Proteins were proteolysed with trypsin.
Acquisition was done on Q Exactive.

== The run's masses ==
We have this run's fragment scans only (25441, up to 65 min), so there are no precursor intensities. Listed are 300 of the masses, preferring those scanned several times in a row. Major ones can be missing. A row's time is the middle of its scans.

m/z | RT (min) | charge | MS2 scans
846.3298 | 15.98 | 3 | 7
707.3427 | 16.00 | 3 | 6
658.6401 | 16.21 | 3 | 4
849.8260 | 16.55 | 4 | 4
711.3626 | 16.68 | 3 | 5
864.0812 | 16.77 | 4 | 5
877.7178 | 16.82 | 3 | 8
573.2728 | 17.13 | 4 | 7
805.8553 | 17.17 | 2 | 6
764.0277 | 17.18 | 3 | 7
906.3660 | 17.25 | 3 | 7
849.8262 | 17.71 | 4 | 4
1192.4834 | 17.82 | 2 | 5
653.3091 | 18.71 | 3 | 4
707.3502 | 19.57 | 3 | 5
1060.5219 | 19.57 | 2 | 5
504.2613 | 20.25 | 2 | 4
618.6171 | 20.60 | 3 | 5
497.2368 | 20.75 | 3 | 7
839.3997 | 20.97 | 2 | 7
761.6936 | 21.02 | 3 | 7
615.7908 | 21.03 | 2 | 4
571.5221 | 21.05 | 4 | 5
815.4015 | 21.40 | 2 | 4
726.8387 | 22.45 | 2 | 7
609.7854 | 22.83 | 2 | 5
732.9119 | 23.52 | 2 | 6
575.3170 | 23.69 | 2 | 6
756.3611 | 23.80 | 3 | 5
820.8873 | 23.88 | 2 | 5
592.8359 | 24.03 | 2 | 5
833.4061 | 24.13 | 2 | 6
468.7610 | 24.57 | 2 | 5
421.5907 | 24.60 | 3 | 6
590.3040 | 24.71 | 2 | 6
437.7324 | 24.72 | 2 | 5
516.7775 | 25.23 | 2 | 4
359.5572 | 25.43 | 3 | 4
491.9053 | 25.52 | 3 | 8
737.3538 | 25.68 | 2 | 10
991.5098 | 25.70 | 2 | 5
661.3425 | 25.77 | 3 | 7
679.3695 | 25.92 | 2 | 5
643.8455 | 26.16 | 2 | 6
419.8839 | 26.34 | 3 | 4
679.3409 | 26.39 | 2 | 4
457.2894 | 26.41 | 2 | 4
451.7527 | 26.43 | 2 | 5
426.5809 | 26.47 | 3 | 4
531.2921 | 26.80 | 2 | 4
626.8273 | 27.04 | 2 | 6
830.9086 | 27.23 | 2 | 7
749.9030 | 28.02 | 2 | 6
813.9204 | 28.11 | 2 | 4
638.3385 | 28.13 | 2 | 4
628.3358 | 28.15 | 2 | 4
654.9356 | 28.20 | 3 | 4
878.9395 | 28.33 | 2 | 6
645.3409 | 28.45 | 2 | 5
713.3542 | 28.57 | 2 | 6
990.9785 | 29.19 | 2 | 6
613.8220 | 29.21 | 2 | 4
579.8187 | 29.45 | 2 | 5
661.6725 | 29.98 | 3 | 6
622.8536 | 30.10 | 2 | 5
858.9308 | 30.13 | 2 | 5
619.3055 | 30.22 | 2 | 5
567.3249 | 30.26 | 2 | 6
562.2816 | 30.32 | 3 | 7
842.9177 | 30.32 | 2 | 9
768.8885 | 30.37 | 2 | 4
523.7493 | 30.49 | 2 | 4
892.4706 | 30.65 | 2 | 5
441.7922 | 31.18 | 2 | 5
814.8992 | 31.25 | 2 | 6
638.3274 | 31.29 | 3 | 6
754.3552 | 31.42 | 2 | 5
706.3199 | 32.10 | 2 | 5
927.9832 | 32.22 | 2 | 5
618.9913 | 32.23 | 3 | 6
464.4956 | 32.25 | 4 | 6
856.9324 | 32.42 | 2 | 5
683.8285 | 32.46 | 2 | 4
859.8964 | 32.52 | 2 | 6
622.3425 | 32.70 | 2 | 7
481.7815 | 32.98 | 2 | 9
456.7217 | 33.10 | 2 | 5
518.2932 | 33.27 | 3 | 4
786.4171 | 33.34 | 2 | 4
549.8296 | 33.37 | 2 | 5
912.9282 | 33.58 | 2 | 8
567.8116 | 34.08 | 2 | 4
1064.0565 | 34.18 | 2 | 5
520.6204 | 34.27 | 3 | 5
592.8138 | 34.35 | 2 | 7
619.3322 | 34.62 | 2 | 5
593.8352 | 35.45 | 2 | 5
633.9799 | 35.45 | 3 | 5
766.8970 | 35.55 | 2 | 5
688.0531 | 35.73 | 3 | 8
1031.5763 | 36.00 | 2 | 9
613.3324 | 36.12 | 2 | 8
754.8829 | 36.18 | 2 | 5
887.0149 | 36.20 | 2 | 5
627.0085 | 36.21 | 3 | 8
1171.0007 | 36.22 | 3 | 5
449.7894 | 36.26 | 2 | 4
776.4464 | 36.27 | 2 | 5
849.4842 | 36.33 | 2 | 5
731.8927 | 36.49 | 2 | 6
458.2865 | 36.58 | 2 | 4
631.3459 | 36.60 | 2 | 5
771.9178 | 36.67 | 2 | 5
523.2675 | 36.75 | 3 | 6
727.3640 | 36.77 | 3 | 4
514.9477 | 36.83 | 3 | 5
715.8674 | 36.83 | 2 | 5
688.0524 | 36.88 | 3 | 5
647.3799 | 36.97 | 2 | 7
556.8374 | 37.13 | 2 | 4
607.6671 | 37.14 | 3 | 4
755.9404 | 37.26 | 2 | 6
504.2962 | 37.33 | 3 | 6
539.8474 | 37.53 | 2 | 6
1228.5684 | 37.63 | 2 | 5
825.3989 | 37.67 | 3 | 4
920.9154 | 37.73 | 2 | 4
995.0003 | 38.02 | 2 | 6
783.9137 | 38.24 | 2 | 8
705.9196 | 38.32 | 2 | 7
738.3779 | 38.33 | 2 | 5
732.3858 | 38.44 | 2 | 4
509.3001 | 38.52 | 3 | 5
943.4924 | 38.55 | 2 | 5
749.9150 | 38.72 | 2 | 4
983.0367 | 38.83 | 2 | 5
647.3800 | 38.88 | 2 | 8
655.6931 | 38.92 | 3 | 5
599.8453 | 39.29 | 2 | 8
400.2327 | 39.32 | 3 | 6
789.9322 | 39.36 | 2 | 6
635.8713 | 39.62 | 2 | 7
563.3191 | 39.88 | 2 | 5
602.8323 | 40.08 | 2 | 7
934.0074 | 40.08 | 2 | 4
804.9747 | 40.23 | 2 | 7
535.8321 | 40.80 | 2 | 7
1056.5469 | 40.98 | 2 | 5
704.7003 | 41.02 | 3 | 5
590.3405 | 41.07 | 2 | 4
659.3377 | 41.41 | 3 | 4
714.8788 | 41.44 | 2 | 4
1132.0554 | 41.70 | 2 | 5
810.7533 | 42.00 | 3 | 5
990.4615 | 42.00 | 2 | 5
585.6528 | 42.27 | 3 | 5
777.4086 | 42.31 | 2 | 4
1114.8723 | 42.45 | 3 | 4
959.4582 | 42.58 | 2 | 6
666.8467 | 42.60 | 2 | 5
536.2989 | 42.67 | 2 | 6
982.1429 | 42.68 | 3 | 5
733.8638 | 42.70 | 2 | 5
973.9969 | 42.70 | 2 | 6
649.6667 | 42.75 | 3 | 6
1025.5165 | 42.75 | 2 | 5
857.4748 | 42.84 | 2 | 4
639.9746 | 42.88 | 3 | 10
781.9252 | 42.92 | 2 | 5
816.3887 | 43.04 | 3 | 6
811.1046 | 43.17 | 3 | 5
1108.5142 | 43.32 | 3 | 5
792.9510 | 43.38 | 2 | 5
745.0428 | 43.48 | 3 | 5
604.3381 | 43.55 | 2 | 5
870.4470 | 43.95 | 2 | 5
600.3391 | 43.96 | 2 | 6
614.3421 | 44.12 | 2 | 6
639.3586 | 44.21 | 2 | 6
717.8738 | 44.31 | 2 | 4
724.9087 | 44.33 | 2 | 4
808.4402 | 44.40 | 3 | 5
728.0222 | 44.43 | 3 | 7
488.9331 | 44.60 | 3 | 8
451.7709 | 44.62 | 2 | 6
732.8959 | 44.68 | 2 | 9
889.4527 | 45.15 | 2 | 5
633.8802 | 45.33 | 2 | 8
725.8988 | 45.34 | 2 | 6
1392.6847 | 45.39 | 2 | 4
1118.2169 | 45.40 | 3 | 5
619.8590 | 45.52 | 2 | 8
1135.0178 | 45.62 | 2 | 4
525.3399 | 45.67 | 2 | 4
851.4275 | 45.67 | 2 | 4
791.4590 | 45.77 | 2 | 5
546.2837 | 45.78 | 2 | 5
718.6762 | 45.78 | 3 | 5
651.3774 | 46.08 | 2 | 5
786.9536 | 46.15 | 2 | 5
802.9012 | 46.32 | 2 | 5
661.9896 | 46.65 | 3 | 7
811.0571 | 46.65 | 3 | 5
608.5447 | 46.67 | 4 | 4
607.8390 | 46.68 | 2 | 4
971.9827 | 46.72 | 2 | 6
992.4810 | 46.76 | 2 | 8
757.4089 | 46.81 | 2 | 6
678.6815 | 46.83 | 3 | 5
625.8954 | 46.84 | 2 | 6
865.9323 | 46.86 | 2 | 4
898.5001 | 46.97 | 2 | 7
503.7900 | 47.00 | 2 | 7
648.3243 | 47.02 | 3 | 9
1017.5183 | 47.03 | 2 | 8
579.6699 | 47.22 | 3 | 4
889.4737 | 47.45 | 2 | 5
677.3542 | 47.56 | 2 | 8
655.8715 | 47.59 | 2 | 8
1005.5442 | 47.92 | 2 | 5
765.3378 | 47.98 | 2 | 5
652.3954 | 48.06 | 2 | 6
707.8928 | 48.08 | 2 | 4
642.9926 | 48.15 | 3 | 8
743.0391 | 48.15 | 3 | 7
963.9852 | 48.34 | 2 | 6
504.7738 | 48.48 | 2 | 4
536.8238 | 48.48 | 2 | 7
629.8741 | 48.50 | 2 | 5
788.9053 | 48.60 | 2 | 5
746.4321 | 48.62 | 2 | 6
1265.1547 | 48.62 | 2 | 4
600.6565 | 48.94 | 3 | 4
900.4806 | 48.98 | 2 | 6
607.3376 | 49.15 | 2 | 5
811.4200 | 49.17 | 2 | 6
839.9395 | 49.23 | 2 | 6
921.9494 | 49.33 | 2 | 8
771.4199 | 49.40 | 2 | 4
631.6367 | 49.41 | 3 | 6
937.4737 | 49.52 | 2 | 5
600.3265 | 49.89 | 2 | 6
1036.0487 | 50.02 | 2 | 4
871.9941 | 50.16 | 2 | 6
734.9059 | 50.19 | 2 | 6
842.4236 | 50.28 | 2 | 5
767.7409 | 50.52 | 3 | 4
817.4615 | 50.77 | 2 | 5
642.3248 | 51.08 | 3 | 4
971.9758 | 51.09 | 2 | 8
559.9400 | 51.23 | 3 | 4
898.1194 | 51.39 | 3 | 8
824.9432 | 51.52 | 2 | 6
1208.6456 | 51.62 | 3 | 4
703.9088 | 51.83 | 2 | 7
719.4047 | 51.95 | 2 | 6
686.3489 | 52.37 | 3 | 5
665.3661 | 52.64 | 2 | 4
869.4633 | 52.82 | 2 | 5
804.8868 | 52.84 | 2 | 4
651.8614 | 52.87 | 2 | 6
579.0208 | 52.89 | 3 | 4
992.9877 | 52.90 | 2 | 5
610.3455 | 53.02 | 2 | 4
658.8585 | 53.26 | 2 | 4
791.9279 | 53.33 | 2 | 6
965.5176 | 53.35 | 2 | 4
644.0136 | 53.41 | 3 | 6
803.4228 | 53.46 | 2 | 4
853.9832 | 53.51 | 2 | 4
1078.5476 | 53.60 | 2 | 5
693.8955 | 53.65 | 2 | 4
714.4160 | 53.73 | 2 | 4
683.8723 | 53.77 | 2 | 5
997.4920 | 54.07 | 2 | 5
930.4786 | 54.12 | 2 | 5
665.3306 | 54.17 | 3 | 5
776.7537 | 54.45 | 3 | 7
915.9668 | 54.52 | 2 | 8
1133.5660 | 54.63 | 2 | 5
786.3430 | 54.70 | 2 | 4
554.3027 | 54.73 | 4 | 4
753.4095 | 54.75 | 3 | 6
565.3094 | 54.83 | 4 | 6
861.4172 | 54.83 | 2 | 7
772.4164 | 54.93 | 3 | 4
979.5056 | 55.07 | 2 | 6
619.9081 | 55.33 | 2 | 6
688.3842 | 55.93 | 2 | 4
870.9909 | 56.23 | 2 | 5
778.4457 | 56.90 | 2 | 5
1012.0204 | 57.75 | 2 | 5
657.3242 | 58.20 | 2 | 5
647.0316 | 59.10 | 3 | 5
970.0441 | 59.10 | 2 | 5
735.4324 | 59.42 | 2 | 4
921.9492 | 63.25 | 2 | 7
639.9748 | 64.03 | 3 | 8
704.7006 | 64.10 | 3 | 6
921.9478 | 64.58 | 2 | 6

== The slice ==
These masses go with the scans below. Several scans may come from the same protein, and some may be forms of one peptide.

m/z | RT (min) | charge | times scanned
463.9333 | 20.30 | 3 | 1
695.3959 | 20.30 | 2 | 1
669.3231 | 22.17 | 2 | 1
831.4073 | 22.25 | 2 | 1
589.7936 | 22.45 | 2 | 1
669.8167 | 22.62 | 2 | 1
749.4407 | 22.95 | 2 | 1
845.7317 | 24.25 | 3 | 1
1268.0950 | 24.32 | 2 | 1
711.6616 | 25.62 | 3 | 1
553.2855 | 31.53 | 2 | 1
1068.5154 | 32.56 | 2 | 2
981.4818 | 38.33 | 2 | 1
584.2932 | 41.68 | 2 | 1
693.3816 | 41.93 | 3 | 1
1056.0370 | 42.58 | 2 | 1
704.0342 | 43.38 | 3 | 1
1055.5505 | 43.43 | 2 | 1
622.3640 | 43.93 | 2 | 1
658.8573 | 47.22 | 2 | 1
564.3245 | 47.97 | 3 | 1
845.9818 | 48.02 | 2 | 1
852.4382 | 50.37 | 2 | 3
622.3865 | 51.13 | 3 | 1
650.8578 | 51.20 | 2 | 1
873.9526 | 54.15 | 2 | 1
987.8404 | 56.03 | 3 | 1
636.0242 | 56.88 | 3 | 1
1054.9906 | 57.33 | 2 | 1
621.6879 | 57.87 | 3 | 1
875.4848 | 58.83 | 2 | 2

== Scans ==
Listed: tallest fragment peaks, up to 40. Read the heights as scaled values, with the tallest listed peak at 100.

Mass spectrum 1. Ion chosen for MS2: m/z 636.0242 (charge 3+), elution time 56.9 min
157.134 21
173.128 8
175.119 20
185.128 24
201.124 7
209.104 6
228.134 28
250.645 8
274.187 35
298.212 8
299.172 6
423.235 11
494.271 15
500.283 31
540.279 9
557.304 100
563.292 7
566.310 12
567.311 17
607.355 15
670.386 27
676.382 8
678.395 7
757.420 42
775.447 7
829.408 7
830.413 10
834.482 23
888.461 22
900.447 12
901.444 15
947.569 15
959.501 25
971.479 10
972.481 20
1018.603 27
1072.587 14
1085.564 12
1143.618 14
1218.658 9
Ion assignments:
557.304  y5
757.420  y7
274.187  y2
500.283  y4
228.134  b3
1018.603  b11
670.386  y6
959.501  y9
185.128  internal-LA
834.482  b9
888.461  y8
157.134  internal-LA-CO
175.119  y1
947.569  b10
1143.618  y11
1072.587  y10
423.235  internal-ALTH
1218.658  b13-H2O
540.279  y5-NH3
250.645  y4^2
173.128  internal-SL-CO
298.212  internal-LLA
201.124  internal-SL
209.104  internal-HA
Peptide call: GGLLALTHALAMSLGPEVR
How sure: 99%

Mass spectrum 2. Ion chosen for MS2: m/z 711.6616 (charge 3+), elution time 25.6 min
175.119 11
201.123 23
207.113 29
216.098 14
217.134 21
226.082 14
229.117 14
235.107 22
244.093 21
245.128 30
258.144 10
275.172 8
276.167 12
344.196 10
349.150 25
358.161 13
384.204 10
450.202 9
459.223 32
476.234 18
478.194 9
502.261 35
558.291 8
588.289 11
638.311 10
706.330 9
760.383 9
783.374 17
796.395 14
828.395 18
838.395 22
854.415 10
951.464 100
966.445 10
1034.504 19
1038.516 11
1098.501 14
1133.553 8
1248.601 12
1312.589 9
Ion assignments:
951.464  y9
502.261  y4
459.223  internal-PFVD
245.128  internal-PF
207.113  a2
349.150  b3
235.107  b2
244.093  internal-NE
217.134  internal-PF-CO
1034.504  y10-CH4SO
828.395  y15^2
476.234  y9^2
783.374  y7
796.395  y15-CH4SO^2
216.098  internal-AGS
1098.501  y10
226.082  internal-NE-H2O
276.167  y2
1248.601  y12-CH4SO
175.119  y1
854.415  y8
344.196  internal-PFV
706.330  y13^2
1312.589  y12
478.194  b4
558.291  internal-PFVDV
Peptide call: YANEPFVDVM[Oxidation]PAGSHPETR
How sure: 99%

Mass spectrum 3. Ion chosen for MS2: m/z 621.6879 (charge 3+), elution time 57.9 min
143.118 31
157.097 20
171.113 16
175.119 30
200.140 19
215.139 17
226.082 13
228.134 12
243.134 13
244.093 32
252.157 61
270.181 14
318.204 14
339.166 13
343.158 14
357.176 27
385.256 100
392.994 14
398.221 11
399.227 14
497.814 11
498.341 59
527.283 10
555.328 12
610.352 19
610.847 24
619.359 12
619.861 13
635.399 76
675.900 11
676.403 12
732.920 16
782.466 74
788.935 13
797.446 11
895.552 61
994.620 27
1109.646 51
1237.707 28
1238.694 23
Ion assignments:
385.256  y3
635.399  y5
782.466  y6
895.552  y7
498.341  y4
1109.646  y9
244.093  internal-EN
143.118  internal-GL-CO
175.119  y1
1237.707  y10
357.176  internal-LEN
994.620  y8
610.847  y10-NH3^2
157.097  b2
200.140  internal-NL-CO
610.352  y10-H2O^2
215.139  internal-LE-CO
732.920  y12^2
171.113  internal-GL
270.181  b3
318.204  y5^2
399.227  b4
619.861  y10^2+i
243.134  internal-LE
788.935  y13-NH3^2
339.166  internal-LEN-H2O
226.082  internal-EN-H2O
228.134  internal-NL
619.359  y10^2
676.403  y11^2+i
555.328  y9^2
797.446  y13^2
675.900  y11^2
398.221  internal-LFH
497.814  y8^2
Peptide call: VGLENLQDVLFHLPLR
How sure: 99%

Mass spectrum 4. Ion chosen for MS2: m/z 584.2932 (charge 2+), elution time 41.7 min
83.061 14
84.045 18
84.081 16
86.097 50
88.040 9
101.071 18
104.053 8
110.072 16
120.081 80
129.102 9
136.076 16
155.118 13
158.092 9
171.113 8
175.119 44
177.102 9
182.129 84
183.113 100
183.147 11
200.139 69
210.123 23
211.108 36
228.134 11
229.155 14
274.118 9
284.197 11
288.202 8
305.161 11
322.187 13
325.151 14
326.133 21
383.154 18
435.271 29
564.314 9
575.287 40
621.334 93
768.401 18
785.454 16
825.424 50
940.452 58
Ion assignments:
621.334  y5
120.081  immonium F
200.139  a2
940.452  y8
825.424  y7
86.097  immonium L/I
175.119  y1
575.287  precursor-H2O^2
211.108  b2-NH3
435.271  y3
210.123  b2-H2O
326.133  b3-NH3
101.071  a1
383.154  b4-NH3
768.401  y6
84.045  immonium E-H2O
325.151  b3-H2O
322.187  y2
305.161  y2-NH3
228.134  b2
564.314  y4
88.040  immonium D
158.092  y1-NH3
Peptide call: QVDGFGELFR
How sure: 99%

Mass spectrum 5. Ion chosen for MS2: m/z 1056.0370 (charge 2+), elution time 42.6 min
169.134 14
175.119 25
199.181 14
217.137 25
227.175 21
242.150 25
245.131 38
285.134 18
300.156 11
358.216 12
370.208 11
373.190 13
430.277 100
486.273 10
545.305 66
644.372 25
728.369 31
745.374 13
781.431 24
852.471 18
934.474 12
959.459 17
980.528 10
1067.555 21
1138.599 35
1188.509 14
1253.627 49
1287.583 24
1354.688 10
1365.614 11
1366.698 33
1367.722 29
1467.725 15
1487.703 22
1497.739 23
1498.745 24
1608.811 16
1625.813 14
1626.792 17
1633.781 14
Ion assignments:
430.277  y4
545.305  y5
1253.627  y12
245.131  b2
1138.599  y11
1366.698  y13
217.137  a2
175.119  y1
242.150  internal-LQ
644.372  y6
1498.745  y14+i
781.431  y7
1497.739  y14
1067.555  y10
852.471  y8
1467.725  b13
1625.813  y15
373.190  internal-MLQ
745.374  b6
358.216  b3
300.156  internal-IDA
370.208  internal-LQQ
486.273  b4
980.528  y9
Peptide call: LMLQQMIDASQAHVN[Deamidated]GVVR
How sure: 99%

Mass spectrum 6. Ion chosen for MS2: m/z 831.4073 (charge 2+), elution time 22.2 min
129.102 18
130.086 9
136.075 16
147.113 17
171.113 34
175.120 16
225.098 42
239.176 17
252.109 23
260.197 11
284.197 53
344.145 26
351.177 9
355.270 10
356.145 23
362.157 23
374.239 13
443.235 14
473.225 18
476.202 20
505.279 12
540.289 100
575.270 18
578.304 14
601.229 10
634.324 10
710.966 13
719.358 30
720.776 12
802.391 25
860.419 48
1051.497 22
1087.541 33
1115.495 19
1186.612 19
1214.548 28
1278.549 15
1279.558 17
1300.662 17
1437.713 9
Ion assignments:
860.419  y7
225.098  b2
1087.541  y10
719.358  y13^2
344.145  b3-H2O
802.391  b8
252.109  internal-HN
356.145  internal-PEE
362.157  b3
476.202  b4
1186.612  y11
129.102  y1-H2O
575.270  b5
147.113  y1
1300.662  y12
374.239  y3
505.279  y4
260.197  y2
634.324  y5
601.229  internal-PEEMN
1437.713  y13
130.086  y1-NH3
351.177  internal-HNV
Peptide call: SHHNVGGLPEEMNLK
How sure: 99%
Probably mixed in: VALVYGQM[Oxidation]NEPPGNR/2 at m/z 830.91, with b2 171.113, y1 175.120, b3 284.197, y4 443.235, y5 540.289, y10 1115.495, y11 1278.549

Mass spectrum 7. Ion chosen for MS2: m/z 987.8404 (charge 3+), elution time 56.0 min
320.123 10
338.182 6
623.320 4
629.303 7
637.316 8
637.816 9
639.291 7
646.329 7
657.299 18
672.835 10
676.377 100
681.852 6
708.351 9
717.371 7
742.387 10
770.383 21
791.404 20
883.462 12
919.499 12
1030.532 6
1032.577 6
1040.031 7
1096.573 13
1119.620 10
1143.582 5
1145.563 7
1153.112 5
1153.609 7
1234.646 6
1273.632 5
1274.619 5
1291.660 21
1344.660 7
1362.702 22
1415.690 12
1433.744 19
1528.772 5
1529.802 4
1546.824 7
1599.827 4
Ion assignments:
676.377  y6
1362.702  y13
770.383  b7
1291.660  y12
791.404  y7
1433.744  y14
657.299  b6
1096.573  y21^2
1415.690  b13
919.499  y8
883.462  b8
1119.620  y10
672.835  b12^2
742.387  a7
320.123  b3
637.816  y12-NH3^2
708.351  b13^2
637.316  b11^2
1153.609  y22^2+i
1344.660  b12
629.303  a6
639.291  b6-H2O
717.371  y14^2
1040.031  y20^2
1145.563  b10
1546.824  y15
646.329  y12^2
681.852  y13^2
1032.577  y9
1234.646  y11
1030.532  b9
338.182  internal-LSH
1273.632  b11
1274.619  y12-NH3
1143.582  b22^2
1153.112  y22^2
1528.772  b14
1529.802  y15-NH3
1599.827  b15
Peptide call: FGDLSHILFDQAALAAGDSLKDPAAYVR
How sure: 99%

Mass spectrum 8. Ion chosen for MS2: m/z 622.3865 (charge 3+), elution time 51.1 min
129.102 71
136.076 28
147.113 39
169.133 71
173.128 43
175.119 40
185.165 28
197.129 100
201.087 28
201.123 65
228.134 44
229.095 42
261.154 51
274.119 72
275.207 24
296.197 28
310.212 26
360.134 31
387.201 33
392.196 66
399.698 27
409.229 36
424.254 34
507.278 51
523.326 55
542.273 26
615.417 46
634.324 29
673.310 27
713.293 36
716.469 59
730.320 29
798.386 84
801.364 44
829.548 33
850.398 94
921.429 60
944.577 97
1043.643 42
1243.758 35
Ion assignments:
197.129  b2
944.577  y8
129.102  y1-H2O
169.133  a2
716.469  y6
523.326  b5
615.417  y5
1043.643  y9
147.113  y1
1243.758  y11
424.254  internal-PVIN
829.548  y7
296.197  b3
310.212  internal-PVI
275.207  y2
Peptide call: VPVINVSLVDLTVQLKK
How sure: 99%

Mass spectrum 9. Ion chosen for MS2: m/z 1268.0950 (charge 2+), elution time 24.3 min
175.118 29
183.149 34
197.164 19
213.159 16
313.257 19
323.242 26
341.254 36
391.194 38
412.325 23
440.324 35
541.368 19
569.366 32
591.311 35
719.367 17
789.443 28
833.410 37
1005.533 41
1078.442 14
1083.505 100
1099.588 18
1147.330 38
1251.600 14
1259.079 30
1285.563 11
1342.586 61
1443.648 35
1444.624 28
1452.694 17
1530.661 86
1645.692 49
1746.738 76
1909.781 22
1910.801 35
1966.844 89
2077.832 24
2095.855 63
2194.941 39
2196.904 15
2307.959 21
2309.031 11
Ion assignments:
1083.505  y9
1966.844  y18
1530.661  y14
1746.738  y16
2095.855  y19
1342.586  y12
1645.692  y15
1005.533  b9
2194.941  y20
391.194  y3
833.410  y7
341.254  b3
591.311  y5
1910.801  y17+i
1443.648  y13
440.324  b4
569.366  b5
1259.079  precursor-H2O^2
175.118  y1
789.443  b7
323.242  b3-H2O
2077.832  y19-H2O
412.325  a4
1909.781  y17
541.368  a5
313.257  a3
1452.694  b14
719.367  y6
213.159  internal-VI
1285.563  y11
Peptide call: KVIVEGYTDSTGSDSYNQSLSER
How sure: 99%

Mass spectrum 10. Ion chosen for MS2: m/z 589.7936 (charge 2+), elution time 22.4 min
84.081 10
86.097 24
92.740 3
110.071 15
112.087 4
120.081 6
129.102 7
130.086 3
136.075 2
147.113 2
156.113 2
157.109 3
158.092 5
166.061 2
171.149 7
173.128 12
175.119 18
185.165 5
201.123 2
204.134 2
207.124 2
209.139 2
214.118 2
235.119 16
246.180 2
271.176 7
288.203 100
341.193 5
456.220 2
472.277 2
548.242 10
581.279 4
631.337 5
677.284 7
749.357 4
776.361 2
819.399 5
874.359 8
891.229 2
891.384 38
Ion assignments:
288.203  y2
891.384  b7
86.097  immonium L/I
175.119  y1
548.242  b4
874.359  b7-NH3
271.176  y2-NH3
677.284  b5
120.081  immonium F
631.337  y5
158.092  y1-NH3
581.279  precursor-NH3^2
112.087  immonium R-NH3
157.109  y1-H2O
776.361  b6
Peptide call: RFEDEVDLR
How sure: 99%

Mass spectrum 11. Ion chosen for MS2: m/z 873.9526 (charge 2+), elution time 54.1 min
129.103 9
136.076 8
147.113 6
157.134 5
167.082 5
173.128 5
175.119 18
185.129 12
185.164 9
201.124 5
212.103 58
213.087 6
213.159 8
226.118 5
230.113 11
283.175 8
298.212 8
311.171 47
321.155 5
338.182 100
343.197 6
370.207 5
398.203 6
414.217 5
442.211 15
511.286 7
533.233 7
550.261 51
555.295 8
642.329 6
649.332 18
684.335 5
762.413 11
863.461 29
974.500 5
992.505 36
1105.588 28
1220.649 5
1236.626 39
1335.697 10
Ion assignments:
338.182  y2
212.103  internal-PN
550.261  y4
311.171  internal-PNV
1236.626  y10
992.505  y8
863.461  y7
1105.588  y9
175.119  y1
649.332  y5
442.211  internal-PNVM
762.413  y6
1335.697  y11
185.164  internal-LV-CO
136.076  immonium Y
555.295  internal-PNVML
213.159  internal-LV
533.233  y4-NH3
511.286  b5
213.087  internal-PD
398.203  internal-SPNV
642.329  b6
201.124  b2
321.155  y2-NH3
684.335  internal-PNVMLE
173.128  a2
974.500  y8-H2O
Peptide call: LSPNVMLETLVPDYR
How sure: 90%

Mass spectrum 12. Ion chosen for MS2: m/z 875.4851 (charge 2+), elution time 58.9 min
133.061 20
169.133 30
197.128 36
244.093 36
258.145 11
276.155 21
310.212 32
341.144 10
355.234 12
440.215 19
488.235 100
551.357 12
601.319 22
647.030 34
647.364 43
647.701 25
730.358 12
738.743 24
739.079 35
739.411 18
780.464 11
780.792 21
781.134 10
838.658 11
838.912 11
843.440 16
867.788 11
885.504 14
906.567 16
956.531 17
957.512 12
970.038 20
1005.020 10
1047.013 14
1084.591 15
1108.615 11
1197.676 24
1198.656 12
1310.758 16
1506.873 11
Ion assignments:
488.235  y4
647.364  y11-NH3^2
197.128  internal-PV
244.093  b2
310.212  internal-PVI
169.133  internal-PV-CO
1197.676  y10
601.319  y5
276.155  y2
440.215  b4
956.531  y8
843.440  y7
1310.758  y11
1084.591  y9
355.234  internal-ILQ
730.358  y6
551.357  internal-PVILQ
1506.873  y13
258.145  y2-H2O
341.144  b3
Peptide call: DQPVILQLLEIPDEK
How sure: 99%

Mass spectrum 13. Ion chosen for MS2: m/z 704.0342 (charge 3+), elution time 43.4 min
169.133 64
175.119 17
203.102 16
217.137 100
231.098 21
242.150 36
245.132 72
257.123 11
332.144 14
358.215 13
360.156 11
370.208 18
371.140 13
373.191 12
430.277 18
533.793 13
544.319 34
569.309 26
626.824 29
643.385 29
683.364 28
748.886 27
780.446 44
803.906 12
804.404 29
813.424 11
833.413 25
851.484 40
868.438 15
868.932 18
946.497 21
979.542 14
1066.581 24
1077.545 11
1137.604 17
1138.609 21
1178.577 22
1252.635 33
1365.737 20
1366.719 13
Compared with scan 5, the neutral mass is about 0.98 Da lighter. Recurring here: that scan's b2, b3, y1 and y4. Shifted by that mass: that scan's y5 to 544.319, y6 to 643.385, y7 to 780.446, y8 to 851.484, y9 to 979.542.
Ion assignments:
217.137  a2
245.132  b2
780.446  y7
851.484  y8
242.150  internal-LQ
544.319  y5
1252.635  y12
626.824  y12^2
804.404  y15-NH3^2
643.385  y6
683.364  y13^2
748.886  y14^2
569.309  y11^2
1066.581  y10
1138.609  y11+i
370.208  internal-LQQ
430.277  y4
1137.604  y11
175.119  y1
979.542  y9
533.793  y10^2
358.215  b3
373.191  internal-MLQ
803.906  y15-H2O^2
257.123  internal-QQ
360.156  internal-MID
Peptide call: LMLQQMIDASQAHVNGVVR
How sure: 99%

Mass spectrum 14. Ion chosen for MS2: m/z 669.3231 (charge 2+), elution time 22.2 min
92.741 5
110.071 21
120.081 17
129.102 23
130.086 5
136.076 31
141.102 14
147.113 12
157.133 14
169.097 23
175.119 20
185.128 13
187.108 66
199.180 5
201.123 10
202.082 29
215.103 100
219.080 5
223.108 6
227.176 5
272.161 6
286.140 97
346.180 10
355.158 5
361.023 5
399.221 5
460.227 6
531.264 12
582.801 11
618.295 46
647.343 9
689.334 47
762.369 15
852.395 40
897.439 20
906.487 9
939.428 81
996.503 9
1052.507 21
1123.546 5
Ion assignments:
215.103  b2
286.140  b3
939.428  y10
187.108  a2
689.334  y8
618.295  y7
852.395  y9
136.076  immonium Y
1052.507  y11
175.119  y1
157.133  internal-AL-CO
185.128  internal-AL
531.264  y6
201.123  internal-LS
346.180  y4
272.161  internal-ALS
460.227  y5
399.221  b4
1123.546  y12
Peptide call: DVALSYASANGGGR
How sure: 99%

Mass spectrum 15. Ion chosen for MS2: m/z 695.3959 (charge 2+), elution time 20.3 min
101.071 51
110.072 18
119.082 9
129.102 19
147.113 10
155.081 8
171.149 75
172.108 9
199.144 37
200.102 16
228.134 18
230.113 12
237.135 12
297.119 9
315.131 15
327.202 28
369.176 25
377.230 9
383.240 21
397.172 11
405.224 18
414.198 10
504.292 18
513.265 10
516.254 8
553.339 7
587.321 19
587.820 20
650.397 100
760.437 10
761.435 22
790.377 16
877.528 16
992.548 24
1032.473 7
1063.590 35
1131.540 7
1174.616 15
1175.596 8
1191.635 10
Ion assignments:
650.397  y6
171.149  a2
101.071  immonium Q
199.144  b2
1063.590  y10
327.202  b3
992.548  y9
761.435  y7-NH3
383.240  y3
587.820  y11-NH3^2
587.321  y11-H2O^2
129.102  y1-H2O
228.134  internal-VQ
504.292  internal-PGLHV
110.072  immonium H
405.224  internal-PGLH
200.102  internal-QA
877.528  y8
315.131  internal-QAD
1174.616  y11-NH3
237.135  internal-HV
414.198  internal-VQAD
147.113  y1
513.265  b5
1191.635  y11
172.108  internal-QA-CO
155.081  internal-PG
553.339  y5
Peptide call: VVQADVQPGLHVK
How sure: 99%

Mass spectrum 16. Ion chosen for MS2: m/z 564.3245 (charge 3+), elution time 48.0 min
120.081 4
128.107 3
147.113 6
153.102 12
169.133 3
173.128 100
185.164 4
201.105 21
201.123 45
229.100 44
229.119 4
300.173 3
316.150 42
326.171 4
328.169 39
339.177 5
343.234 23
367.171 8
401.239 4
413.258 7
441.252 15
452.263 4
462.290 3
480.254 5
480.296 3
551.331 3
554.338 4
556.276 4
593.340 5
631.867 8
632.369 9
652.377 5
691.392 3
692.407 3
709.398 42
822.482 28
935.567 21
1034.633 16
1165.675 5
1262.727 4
Ion assignments:
173.128  a2
201.123  b2
229.100  internal-PM
316.150  b3
709.398  y7
328.169  internal-PMV
822.482  y8
343.234  y3
935.567  y9
201.105  internal-PM-CO
1034.633  y10
441.252  internal-IPMV
632.369  y12^2+i
631.867  y12^2
367.171  internal-GTAH
147.113  y1
652.377  y6
1165.675  y11
229.119  internal-LD
1262.727  y12
554.338  internal-PMVIL
326.171  internal-DIP
691.392  y7-H2O
551.331  y5
480.296  y4
Peptide call: SLDIPMVILGTAHPVK
How sure: 99%

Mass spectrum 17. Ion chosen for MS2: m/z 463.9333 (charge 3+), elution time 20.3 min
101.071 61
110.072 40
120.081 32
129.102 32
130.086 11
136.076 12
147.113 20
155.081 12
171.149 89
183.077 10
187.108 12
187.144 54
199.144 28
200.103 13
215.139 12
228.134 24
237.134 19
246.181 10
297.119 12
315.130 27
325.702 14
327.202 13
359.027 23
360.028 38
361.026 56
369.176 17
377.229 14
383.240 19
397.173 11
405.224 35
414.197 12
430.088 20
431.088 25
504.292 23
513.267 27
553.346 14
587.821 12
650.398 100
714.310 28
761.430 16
The same neutral mass as scan 15, in a different charge state and at about the same time. Recurring here: scan 15's b2, b3, b5, y1, y3, y5 and y6.
Ion assignments:
650.398  y6
171.149  a2
101.071  immonium Q
110.072  immonium H
405.224  internal-PGLH
129.102  y1-H2O
199.144  b2
315.130  internal-QAD
513.267  b5
504.292  internal-PGLHV
147.113  y1
383.240  y3
761.430  y7-NH3
553.346  y5
325.702  y6^2
327.202  b3
414.197  internal-VQAD
130.086  y1-NH3
246.181  y2
Peptide call: VVQADVQPGLHVK
How sure: 99%

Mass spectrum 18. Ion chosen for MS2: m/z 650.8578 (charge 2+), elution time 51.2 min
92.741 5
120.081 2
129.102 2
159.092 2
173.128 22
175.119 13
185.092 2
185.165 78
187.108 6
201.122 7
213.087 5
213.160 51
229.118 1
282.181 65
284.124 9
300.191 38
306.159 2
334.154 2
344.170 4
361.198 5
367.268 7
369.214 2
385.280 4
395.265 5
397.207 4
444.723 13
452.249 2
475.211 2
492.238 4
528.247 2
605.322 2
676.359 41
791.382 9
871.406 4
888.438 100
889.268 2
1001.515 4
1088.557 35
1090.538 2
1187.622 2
Ion assignments:
888.438  y7
185.165  a2
282.181  b3-H2O
213.160  b2
676.359  y5
300.191  b3
1088.557  y9
173.128  internal-SI-CO
444.723  y7^2
175.119  y1
284.124  internal-PDA
791.382  y6
201.122  internal-SI
187.108  internal-VS
395.265  b4-H2O
213.087  internal-PD
361.198  y2
492.238  y3
397.207  internal-IPDA
344.170  y2-NH3
871.406  y7-NH3
1001.515  y8
475.211  y3-NH3
159.092  immonium W
185.092  internal-PD-CO
1187.622  y10
528.247  internal-PDALM
605.322  y4
Peptide call: LVSIPDALMWR
How sure: 99%

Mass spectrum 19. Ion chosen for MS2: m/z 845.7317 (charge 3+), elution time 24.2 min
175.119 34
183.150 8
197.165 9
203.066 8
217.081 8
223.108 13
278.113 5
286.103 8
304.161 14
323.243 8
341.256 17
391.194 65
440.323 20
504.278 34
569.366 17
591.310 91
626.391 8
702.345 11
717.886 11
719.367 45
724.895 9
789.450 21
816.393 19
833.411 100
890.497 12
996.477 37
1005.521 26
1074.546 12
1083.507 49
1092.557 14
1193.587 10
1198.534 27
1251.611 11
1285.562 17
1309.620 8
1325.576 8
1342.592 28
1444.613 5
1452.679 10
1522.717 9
The same neutral mass as scan 9, at another charge and at about the same time. Recurring here: scan 9's y1, y3, y5, y6, y7, y9, y11 and y12.
Ion assignments:
833.411  y7
591.310  y5
391.194  y3
1083.507  y9
719.367  y6
996.477  y8
504.278  y4
175.119  y1
1342.592  y12
1198.534  y10
1005.521  b9
789.450  b7
440.323  b4
816.393  y7-NH3
1285.562  y11
341.256  b3
569.366  b5
1092.557  b10
304.161  y2
1074.546  b10-H2O
890.497  b8
702.345  y6-NH3
1452.679  b14
217.081  internal-TD
626.391  b6
203.066  internal-DS
323.243  b3-H2O
278.113  internal-YN
Peptide call: KVIVEGYTDSTGSDSYNQSLSER
How sure: 99%

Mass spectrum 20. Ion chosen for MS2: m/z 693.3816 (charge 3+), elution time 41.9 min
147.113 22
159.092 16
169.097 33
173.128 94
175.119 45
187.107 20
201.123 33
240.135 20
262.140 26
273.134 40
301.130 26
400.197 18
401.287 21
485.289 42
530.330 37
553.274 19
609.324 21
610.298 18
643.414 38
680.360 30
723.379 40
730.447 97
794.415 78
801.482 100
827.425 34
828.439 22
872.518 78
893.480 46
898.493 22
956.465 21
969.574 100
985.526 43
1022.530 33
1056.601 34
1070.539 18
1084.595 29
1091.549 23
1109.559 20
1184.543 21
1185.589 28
Ion assignments:
801.482  y7
969.574  y9
730.447  y6
173.128  internal-SL-CO
872.518  y8
794.415  b8
893.480  b9
175.119  y1
485.289  y9^2
723.379  b7
643.414  y5
530.330  y4
1056.601  y10
1022.530  b10
169.097  internal-PA
201.123  internal-SL
1091.549  b11-H2O
401.287  y3
1109.559  b11
240.135  internal-PAA
553.274  b5
610.298  b6
Peptide call: SQSLHGLAVESPAASLELIR
How sure: 99%

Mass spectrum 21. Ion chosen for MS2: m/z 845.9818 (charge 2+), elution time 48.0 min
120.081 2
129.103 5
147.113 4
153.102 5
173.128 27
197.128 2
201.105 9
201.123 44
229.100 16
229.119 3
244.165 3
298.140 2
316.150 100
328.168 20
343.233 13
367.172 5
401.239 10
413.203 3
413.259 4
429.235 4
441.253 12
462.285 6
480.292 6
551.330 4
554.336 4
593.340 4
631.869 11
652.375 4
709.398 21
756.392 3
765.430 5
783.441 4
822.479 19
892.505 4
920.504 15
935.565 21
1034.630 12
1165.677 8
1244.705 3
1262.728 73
Same neutral mass as scan 16, in a different charge state and at about the same time. Shared peaks include that scan's y6, y7, y8, y9, y10, y11, y12 and y12^2.
Ion assignments:
316.150  b3
1262.728  y12
201.123  b2
173.128  a2
709.398  y7
935.565  y9
328.168  internal-PMV
822.479  y8
229.100  internal-PM
343.233  y3
441.253  internal-IPMV
1034.630  y10
631.869  y12^2
401.239  a4
201.105  internal-PM-CO
1165.677  y11
480.292  y4
462.285  y4-H2O
367.172  internal-GTAH
129.103  y1-H2O
652.375  y6
554.336  internal-PMVIL
147.113  y1
551.330  y5
429.235  b4
229.119  internal-LD
756.392  b7
1244.705  y12-H2O
197.128  internal-PV
298.140  b3-H2O
Peptide call: SLDIPMVILGTAHPVK
How sure: 99%

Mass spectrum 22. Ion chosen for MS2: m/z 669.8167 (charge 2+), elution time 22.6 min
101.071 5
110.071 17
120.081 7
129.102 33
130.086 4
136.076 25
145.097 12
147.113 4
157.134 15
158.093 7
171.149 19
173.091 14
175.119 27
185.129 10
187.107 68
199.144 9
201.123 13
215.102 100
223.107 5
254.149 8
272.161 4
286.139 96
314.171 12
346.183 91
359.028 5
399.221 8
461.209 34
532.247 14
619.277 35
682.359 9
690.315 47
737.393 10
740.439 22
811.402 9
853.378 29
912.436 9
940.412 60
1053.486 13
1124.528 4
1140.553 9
Compared with scan 14, this peptide measures about 0.99 Da heavier. Shared peaks include scan 14's b2, b3, b4, y1 and y4. Moved by the same mass: that scan's y5 to 461.209, y6 to 532.247, y7 to 619.277, y8 to 690.315, y9 to 853.378.
Ion assignments:
215.102  b2
286.139  b3
346.183  y4
187.107  a2
940.412  y10
690.315  y8
619.277  y7
461.209  y5
853.378  y9
175.119  y1
136.076  immonium Y
157.134  internal-AL-CO
532.247  y6
1053.486  y11
201.123  internal-LS
185.129  internal-AL
399.221  b4
254.149  internal-ALS-H2O
158.093  y1-NH3
1124.528  y12
272.161  internal-ALS
Peptide call: DVALSYASAN[Deamidated]GGGR
How sure: 99%

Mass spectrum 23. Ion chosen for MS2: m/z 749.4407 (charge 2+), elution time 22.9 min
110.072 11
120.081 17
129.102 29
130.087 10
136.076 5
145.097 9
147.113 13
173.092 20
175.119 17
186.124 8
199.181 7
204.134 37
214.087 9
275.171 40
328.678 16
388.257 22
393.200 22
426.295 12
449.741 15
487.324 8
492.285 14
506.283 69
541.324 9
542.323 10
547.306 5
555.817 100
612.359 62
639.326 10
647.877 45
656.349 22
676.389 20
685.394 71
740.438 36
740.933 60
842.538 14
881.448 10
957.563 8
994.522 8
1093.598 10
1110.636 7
Ion assignments:
555.817  b9^2
506.283  b8^2
612.359  b10^2
740.933  precursor-NH3^2
647.877  b11^2
275.171  y3
204.134  y2
740.438  precursor-H2O^2
129.102  y1-H2O
388.257  y4
393.200  b6^2
656.349  b5
676.389  b12^2
449.741  b7^2
842.538  y8
147.113  y1
426.295  b3
881.448  b7-NH3
639.326  b5-NH3
1093.598  b9-NH3
130.087  y1-NH3
541.324  b4
487.324  y5
994.522  b8-NH3
186.124  y2-H2O
957.563  y9
1110.636  b9
547.306  b9-NH3^2
Peptide call: IRRDDEIIVIAGK
How sure: 99%

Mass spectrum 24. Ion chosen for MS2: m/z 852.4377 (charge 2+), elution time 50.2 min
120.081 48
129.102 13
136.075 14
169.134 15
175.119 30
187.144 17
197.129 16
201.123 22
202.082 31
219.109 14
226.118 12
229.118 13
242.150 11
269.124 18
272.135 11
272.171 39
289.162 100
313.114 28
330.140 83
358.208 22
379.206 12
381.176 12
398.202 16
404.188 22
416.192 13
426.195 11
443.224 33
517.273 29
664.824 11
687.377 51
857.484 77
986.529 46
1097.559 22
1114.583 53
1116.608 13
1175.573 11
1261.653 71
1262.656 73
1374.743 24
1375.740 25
Ion assignments:
289.162  y2
330.140  b3
857.484  y8
1262.656  y11+i
1261.653  y11
1114.583  y10
687.377  y6
120.081  immonium F
986.529  y9
443.224  b4
202.082  b2
175.119  y1
517.273  y4
313.114  b3-NH3
1375.740  y12+i
1374.743  y12
404.188  y3
1097.559  y10-NH3
201.123  internal-LD-CO
229.118  internal-LD
426.195  b4-NH3
242.150  internal-QL
272.135  y2-NH3
Peptide call: SNQLFQEGLGLLDNR
How sure: 99%

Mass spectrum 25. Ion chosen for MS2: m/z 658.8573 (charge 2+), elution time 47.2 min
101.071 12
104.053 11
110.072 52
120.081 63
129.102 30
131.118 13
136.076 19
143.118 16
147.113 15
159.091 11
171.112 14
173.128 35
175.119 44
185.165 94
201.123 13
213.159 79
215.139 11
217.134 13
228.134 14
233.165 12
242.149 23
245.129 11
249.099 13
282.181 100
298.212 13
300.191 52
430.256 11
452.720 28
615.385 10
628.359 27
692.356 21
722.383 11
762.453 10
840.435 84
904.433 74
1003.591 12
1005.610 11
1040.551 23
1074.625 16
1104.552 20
Compared with scan 18, this peptide measures about 16.00 Da heavier. The peaks in common include that scan's b2, b3 and y1. Moved by the same mass, divided by the ion's charge: scan 18's y5 to 692.356, y7 to 904.433, y7^2 to 452.720, y9 to 1104.552.
Ion assignments:
282.181  b3-H2O
185.165  a2
840.435  y7-CH4SO
213.159  b2
904.433  y7
300.191  b3
175.119  y1
173.128  internal-SI-CO
452.720  y7^2
628.359  y5-CH4SO
1040.551  y9-CH4SO
692.356  y5
1104.552  y9
201.123  internal-SI
104.053  immonium M
159.091  immonium W
Peptide call: LVSIPDALM[Oxidation]WR
How sure: 95%

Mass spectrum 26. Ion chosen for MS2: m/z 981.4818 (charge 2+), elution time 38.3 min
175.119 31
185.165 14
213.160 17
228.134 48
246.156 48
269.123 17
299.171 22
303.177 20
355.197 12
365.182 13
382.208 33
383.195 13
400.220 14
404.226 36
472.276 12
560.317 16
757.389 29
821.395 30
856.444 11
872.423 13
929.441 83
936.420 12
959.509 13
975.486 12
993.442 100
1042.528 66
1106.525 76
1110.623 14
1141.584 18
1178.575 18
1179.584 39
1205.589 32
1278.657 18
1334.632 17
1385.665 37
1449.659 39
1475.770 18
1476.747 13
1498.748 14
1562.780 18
Ion assignments:
993.442  y10
929.441  y10-CH4SO
1106.525  y11
1042.528  y11-CH4SO
246.156  y2
228.134  b2
1449.659  y14
1385.665  y14-CH4SO
404.226  y4
382.208  b4-H2O
1205.589  y12
175.119  y1
821.395  y8
299.171  b3
303.177  y3
1141.584  b11
1334.632  y13
213.160  internal-VL
560.317  y6
400.220  b4
185.165  internal-VL-CO
1498.748  y15-CH4SO
872.423  y9-CH4SO
383.195  b4-NH3
936.420  y9
856.444  b8
Peptide call: LNATLDEVLGDNM[Oxidation]GVTGAR
How sure: 99%

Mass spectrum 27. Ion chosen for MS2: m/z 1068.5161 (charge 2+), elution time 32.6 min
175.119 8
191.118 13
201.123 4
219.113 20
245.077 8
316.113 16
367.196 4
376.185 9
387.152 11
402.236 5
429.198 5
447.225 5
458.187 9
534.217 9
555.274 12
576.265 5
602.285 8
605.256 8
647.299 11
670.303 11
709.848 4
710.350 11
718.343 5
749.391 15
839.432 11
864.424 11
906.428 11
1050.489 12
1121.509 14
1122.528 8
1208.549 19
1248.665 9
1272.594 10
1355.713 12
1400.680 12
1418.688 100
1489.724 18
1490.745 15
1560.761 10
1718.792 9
Ion assignments:
1418.688  y14
219.113  b2
1208.549  y12
1489.724  y15
316.113  internal-DEA
1121.509  y11
191.118  a2
1400.680  y14-H2O
1050.489  y10
555.274  y5
906.428  y8
647.299  b6
387.152  internal-DEAA
1560.761  y16
376.185  internal-FLD
245.077  internal-DE
447.225  b4
576.265  b5
718.343  b7
429.198  internal-LDEA
201.123  internal-LS
367.196  y3
709.848  y14^2
Peptide call: AFLDEAAPLSAGSHAE[Methyl]STGYK
How sure: 85%

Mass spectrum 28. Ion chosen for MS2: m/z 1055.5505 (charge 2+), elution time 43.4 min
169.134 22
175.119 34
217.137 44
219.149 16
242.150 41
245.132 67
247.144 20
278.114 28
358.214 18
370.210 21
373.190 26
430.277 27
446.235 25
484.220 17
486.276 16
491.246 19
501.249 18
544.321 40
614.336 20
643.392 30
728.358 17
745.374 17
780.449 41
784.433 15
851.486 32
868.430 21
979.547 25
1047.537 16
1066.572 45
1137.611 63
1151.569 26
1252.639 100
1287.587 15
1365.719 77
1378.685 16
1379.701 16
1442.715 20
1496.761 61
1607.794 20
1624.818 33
Same neutral mass as scan 13, in a different charge state and at about the same time. Shared peaks include that scan's y5, y6, y7, y8, y9, y10, y11 and y12.
Ion assignments:
1252.639  y12
1365.719  y13
245.132  b2
1137.611  y11
1496.761  y14
1066.572  y10
217.137  a2
242.150  internal-LQ
780.449  y7
544.321  y5
175.119  y1
1624.818  y15
851.486  y8
643.392  y6
430.277  y4
373.190  internal-MLQ
979.547  y9
370.210  internal-LQQ
868.430  y16-NH3^2
614.336  b5
1607.794  y15-NH3
358.214  b3
501.249  internal-MLQQ
745.374  b6
486.276  b4
Peptide call: LMLQQMIDASQAHVNGVVR
How sure: 99%

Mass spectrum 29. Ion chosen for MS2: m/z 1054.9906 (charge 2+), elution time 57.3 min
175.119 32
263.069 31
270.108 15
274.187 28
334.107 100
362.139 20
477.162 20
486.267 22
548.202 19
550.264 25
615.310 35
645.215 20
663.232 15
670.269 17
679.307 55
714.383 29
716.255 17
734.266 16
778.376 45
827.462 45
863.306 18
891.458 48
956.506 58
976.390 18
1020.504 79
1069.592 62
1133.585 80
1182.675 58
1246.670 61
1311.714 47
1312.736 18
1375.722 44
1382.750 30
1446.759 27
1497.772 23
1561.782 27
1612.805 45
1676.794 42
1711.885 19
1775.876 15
Ion assignments:
334.107  b3
1133.585  y9
1020.504  y8
1069.592  y9-CH4SO
1246.670  y10
956.506  y8-CH4SO
1182.675  y10-CH4SO
679.307  y5
891.458  y7
1311.714  y11-CH4SO
778.376  y6
827.462  y7-CH4SO
1612.805  y14-CH4SO
1375.722  y11
1676.794  y14
615.310  y5-CH4SO
175.119  y1
263.069  internal-DM[Oxidation]
1382.750  y12-CH4SO
714.383  y6-CH4SO
274.187  y2
1446.759  y12
1561.782  y13
550.264  y4
1497.772  y13-CH4SO
486.267  y4-CH4SO
645.215  b6-H2O
477.162  internal-DM[Oxidation]VD
362.139  internal-DM[Oxidation]V
548.202  b5
863.306  b8
976.390  b9
716.255  b7-H2O
670.269  b7-CH4SO
734.266  b7
270.108  b3-CH4SO
1775.876  y15
663.232  b6
Peptide call: ADM[Oxidation]VDDAELLELVEM[Oxidation]EVR
How sure: 99%

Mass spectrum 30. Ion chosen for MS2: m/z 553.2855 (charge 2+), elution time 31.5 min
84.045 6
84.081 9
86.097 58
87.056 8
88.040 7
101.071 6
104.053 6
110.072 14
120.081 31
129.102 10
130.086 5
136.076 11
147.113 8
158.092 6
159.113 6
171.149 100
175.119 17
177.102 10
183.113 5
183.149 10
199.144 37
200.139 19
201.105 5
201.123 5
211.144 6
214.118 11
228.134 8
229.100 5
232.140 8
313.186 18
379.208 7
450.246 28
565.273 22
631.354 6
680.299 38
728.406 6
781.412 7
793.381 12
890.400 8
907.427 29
Ion assignments:
171.149  a2
86.097  immonium L/I
680.299  y6
199.144  b2
120.081  immonium F
907.427  y8
450.246  y4
565.273  y5
200.139  internal-NL-CO
313.186  b3
175.119  y1
793.381  y7
214.118  internal-VN
87.056  immonium N
890.400  y8-NH3
232.140  y2
228.134  internal-NL
379.208  y3
88.040  immonium D
158.092  y1-NH3
Peptide call: VVNLDDAFGR
How sure: 99%

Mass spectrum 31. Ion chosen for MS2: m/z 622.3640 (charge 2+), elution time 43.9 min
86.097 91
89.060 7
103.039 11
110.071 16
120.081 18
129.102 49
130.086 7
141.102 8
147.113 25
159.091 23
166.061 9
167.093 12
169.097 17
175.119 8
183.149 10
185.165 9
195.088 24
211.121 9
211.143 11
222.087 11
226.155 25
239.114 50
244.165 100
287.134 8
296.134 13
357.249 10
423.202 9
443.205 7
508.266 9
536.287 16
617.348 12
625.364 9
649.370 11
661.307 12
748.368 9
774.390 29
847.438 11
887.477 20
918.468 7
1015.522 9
Ion assignments:
244.165  y2
86.097  immonium L/I
239.114  b2
129.102  y1-H2O
774.390  b7
226.155  y2-H2O
147.113  y1
195.088  internal-HG
887.477  b8
120.081  immonium F
110.071  immonium H
296.134  b3
167.093  internal-HG-CO
661.307  b6
211.143  internal-IP
357.249  y3
183.149  internal-IP-CO
211.121  a2
423.202  internal-GFFA
130.086  y1-NH3
443.205  b4
Peptide call: THGFFALIIPK
How sure: 99%

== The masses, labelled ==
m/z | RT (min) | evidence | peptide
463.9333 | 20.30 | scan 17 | VVQADVQPGLHVK
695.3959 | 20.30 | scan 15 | VVQADVQPGLHVK
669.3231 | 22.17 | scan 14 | DVALSYASANGGGR
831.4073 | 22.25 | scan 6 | SHHNVGGLPEEMNLK
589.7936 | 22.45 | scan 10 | RFEDEVDLR
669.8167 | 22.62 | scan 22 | DVALSYASAN[Deamidated]GGGR
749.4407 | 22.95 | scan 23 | IRRDDEIIVIAGK
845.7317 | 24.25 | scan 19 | KVIVEGYTDSTGSDSYNQSLSER
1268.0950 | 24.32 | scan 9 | KVIVEGYTDSTGSDSYNQSLSER
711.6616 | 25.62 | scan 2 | YANEPFVDVM[Oxidation]PAGSHPETR
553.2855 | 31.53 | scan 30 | VVNLDDAFGR
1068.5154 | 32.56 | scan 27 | AFLDEAAPLSAGSHAE[Methyl]STGYK
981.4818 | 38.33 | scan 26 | LNATLDEVLGDNM[Oxidation]GVTGAR
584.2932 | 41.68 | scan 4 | QVDGFGELFR
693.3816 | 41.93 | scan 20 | SQSLHGLAVESPAASLELIR
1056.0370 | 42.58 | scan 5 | LMLQQMIDASQAHVN[Deamidated]GVVR
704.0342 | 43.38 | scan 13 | LMLQQMIDASQAHVNGVVR
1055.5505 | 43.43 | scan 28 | LMLQQMIDASQAHVNGVVR
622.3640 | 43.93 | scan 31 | THGFFALIIPK
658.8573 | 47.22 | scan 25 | LVSIPDALM[Oxidation]WR
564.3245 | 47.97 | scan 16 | SLDIPMVILGTAHPVK
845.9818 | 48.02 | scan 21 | SLDIPMVILGTAHPVK
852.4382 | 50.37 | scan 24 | SNQLFQEGLGLLDNR
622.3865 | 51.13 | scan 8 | VPVINVSLVDLTVQLKK
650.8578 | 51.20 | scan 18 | LVSIPDALMWR
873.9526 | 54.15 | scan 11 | LSPNVMLETLVPDYR
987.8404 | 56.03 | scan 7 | FGDLSHILFDQAALAAGDSLKDPAAYVR
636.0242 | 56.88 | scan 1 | GGLLALTHALAMSLGPEVR
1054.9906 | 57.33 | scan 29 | ADM[Oxidation]VDDAELLELVEM[Oxidation]EVR
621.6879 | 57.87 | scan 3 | VGLENLQDVLFHLPLR
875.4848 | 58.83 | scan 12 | DQPVILQLLEIPDEK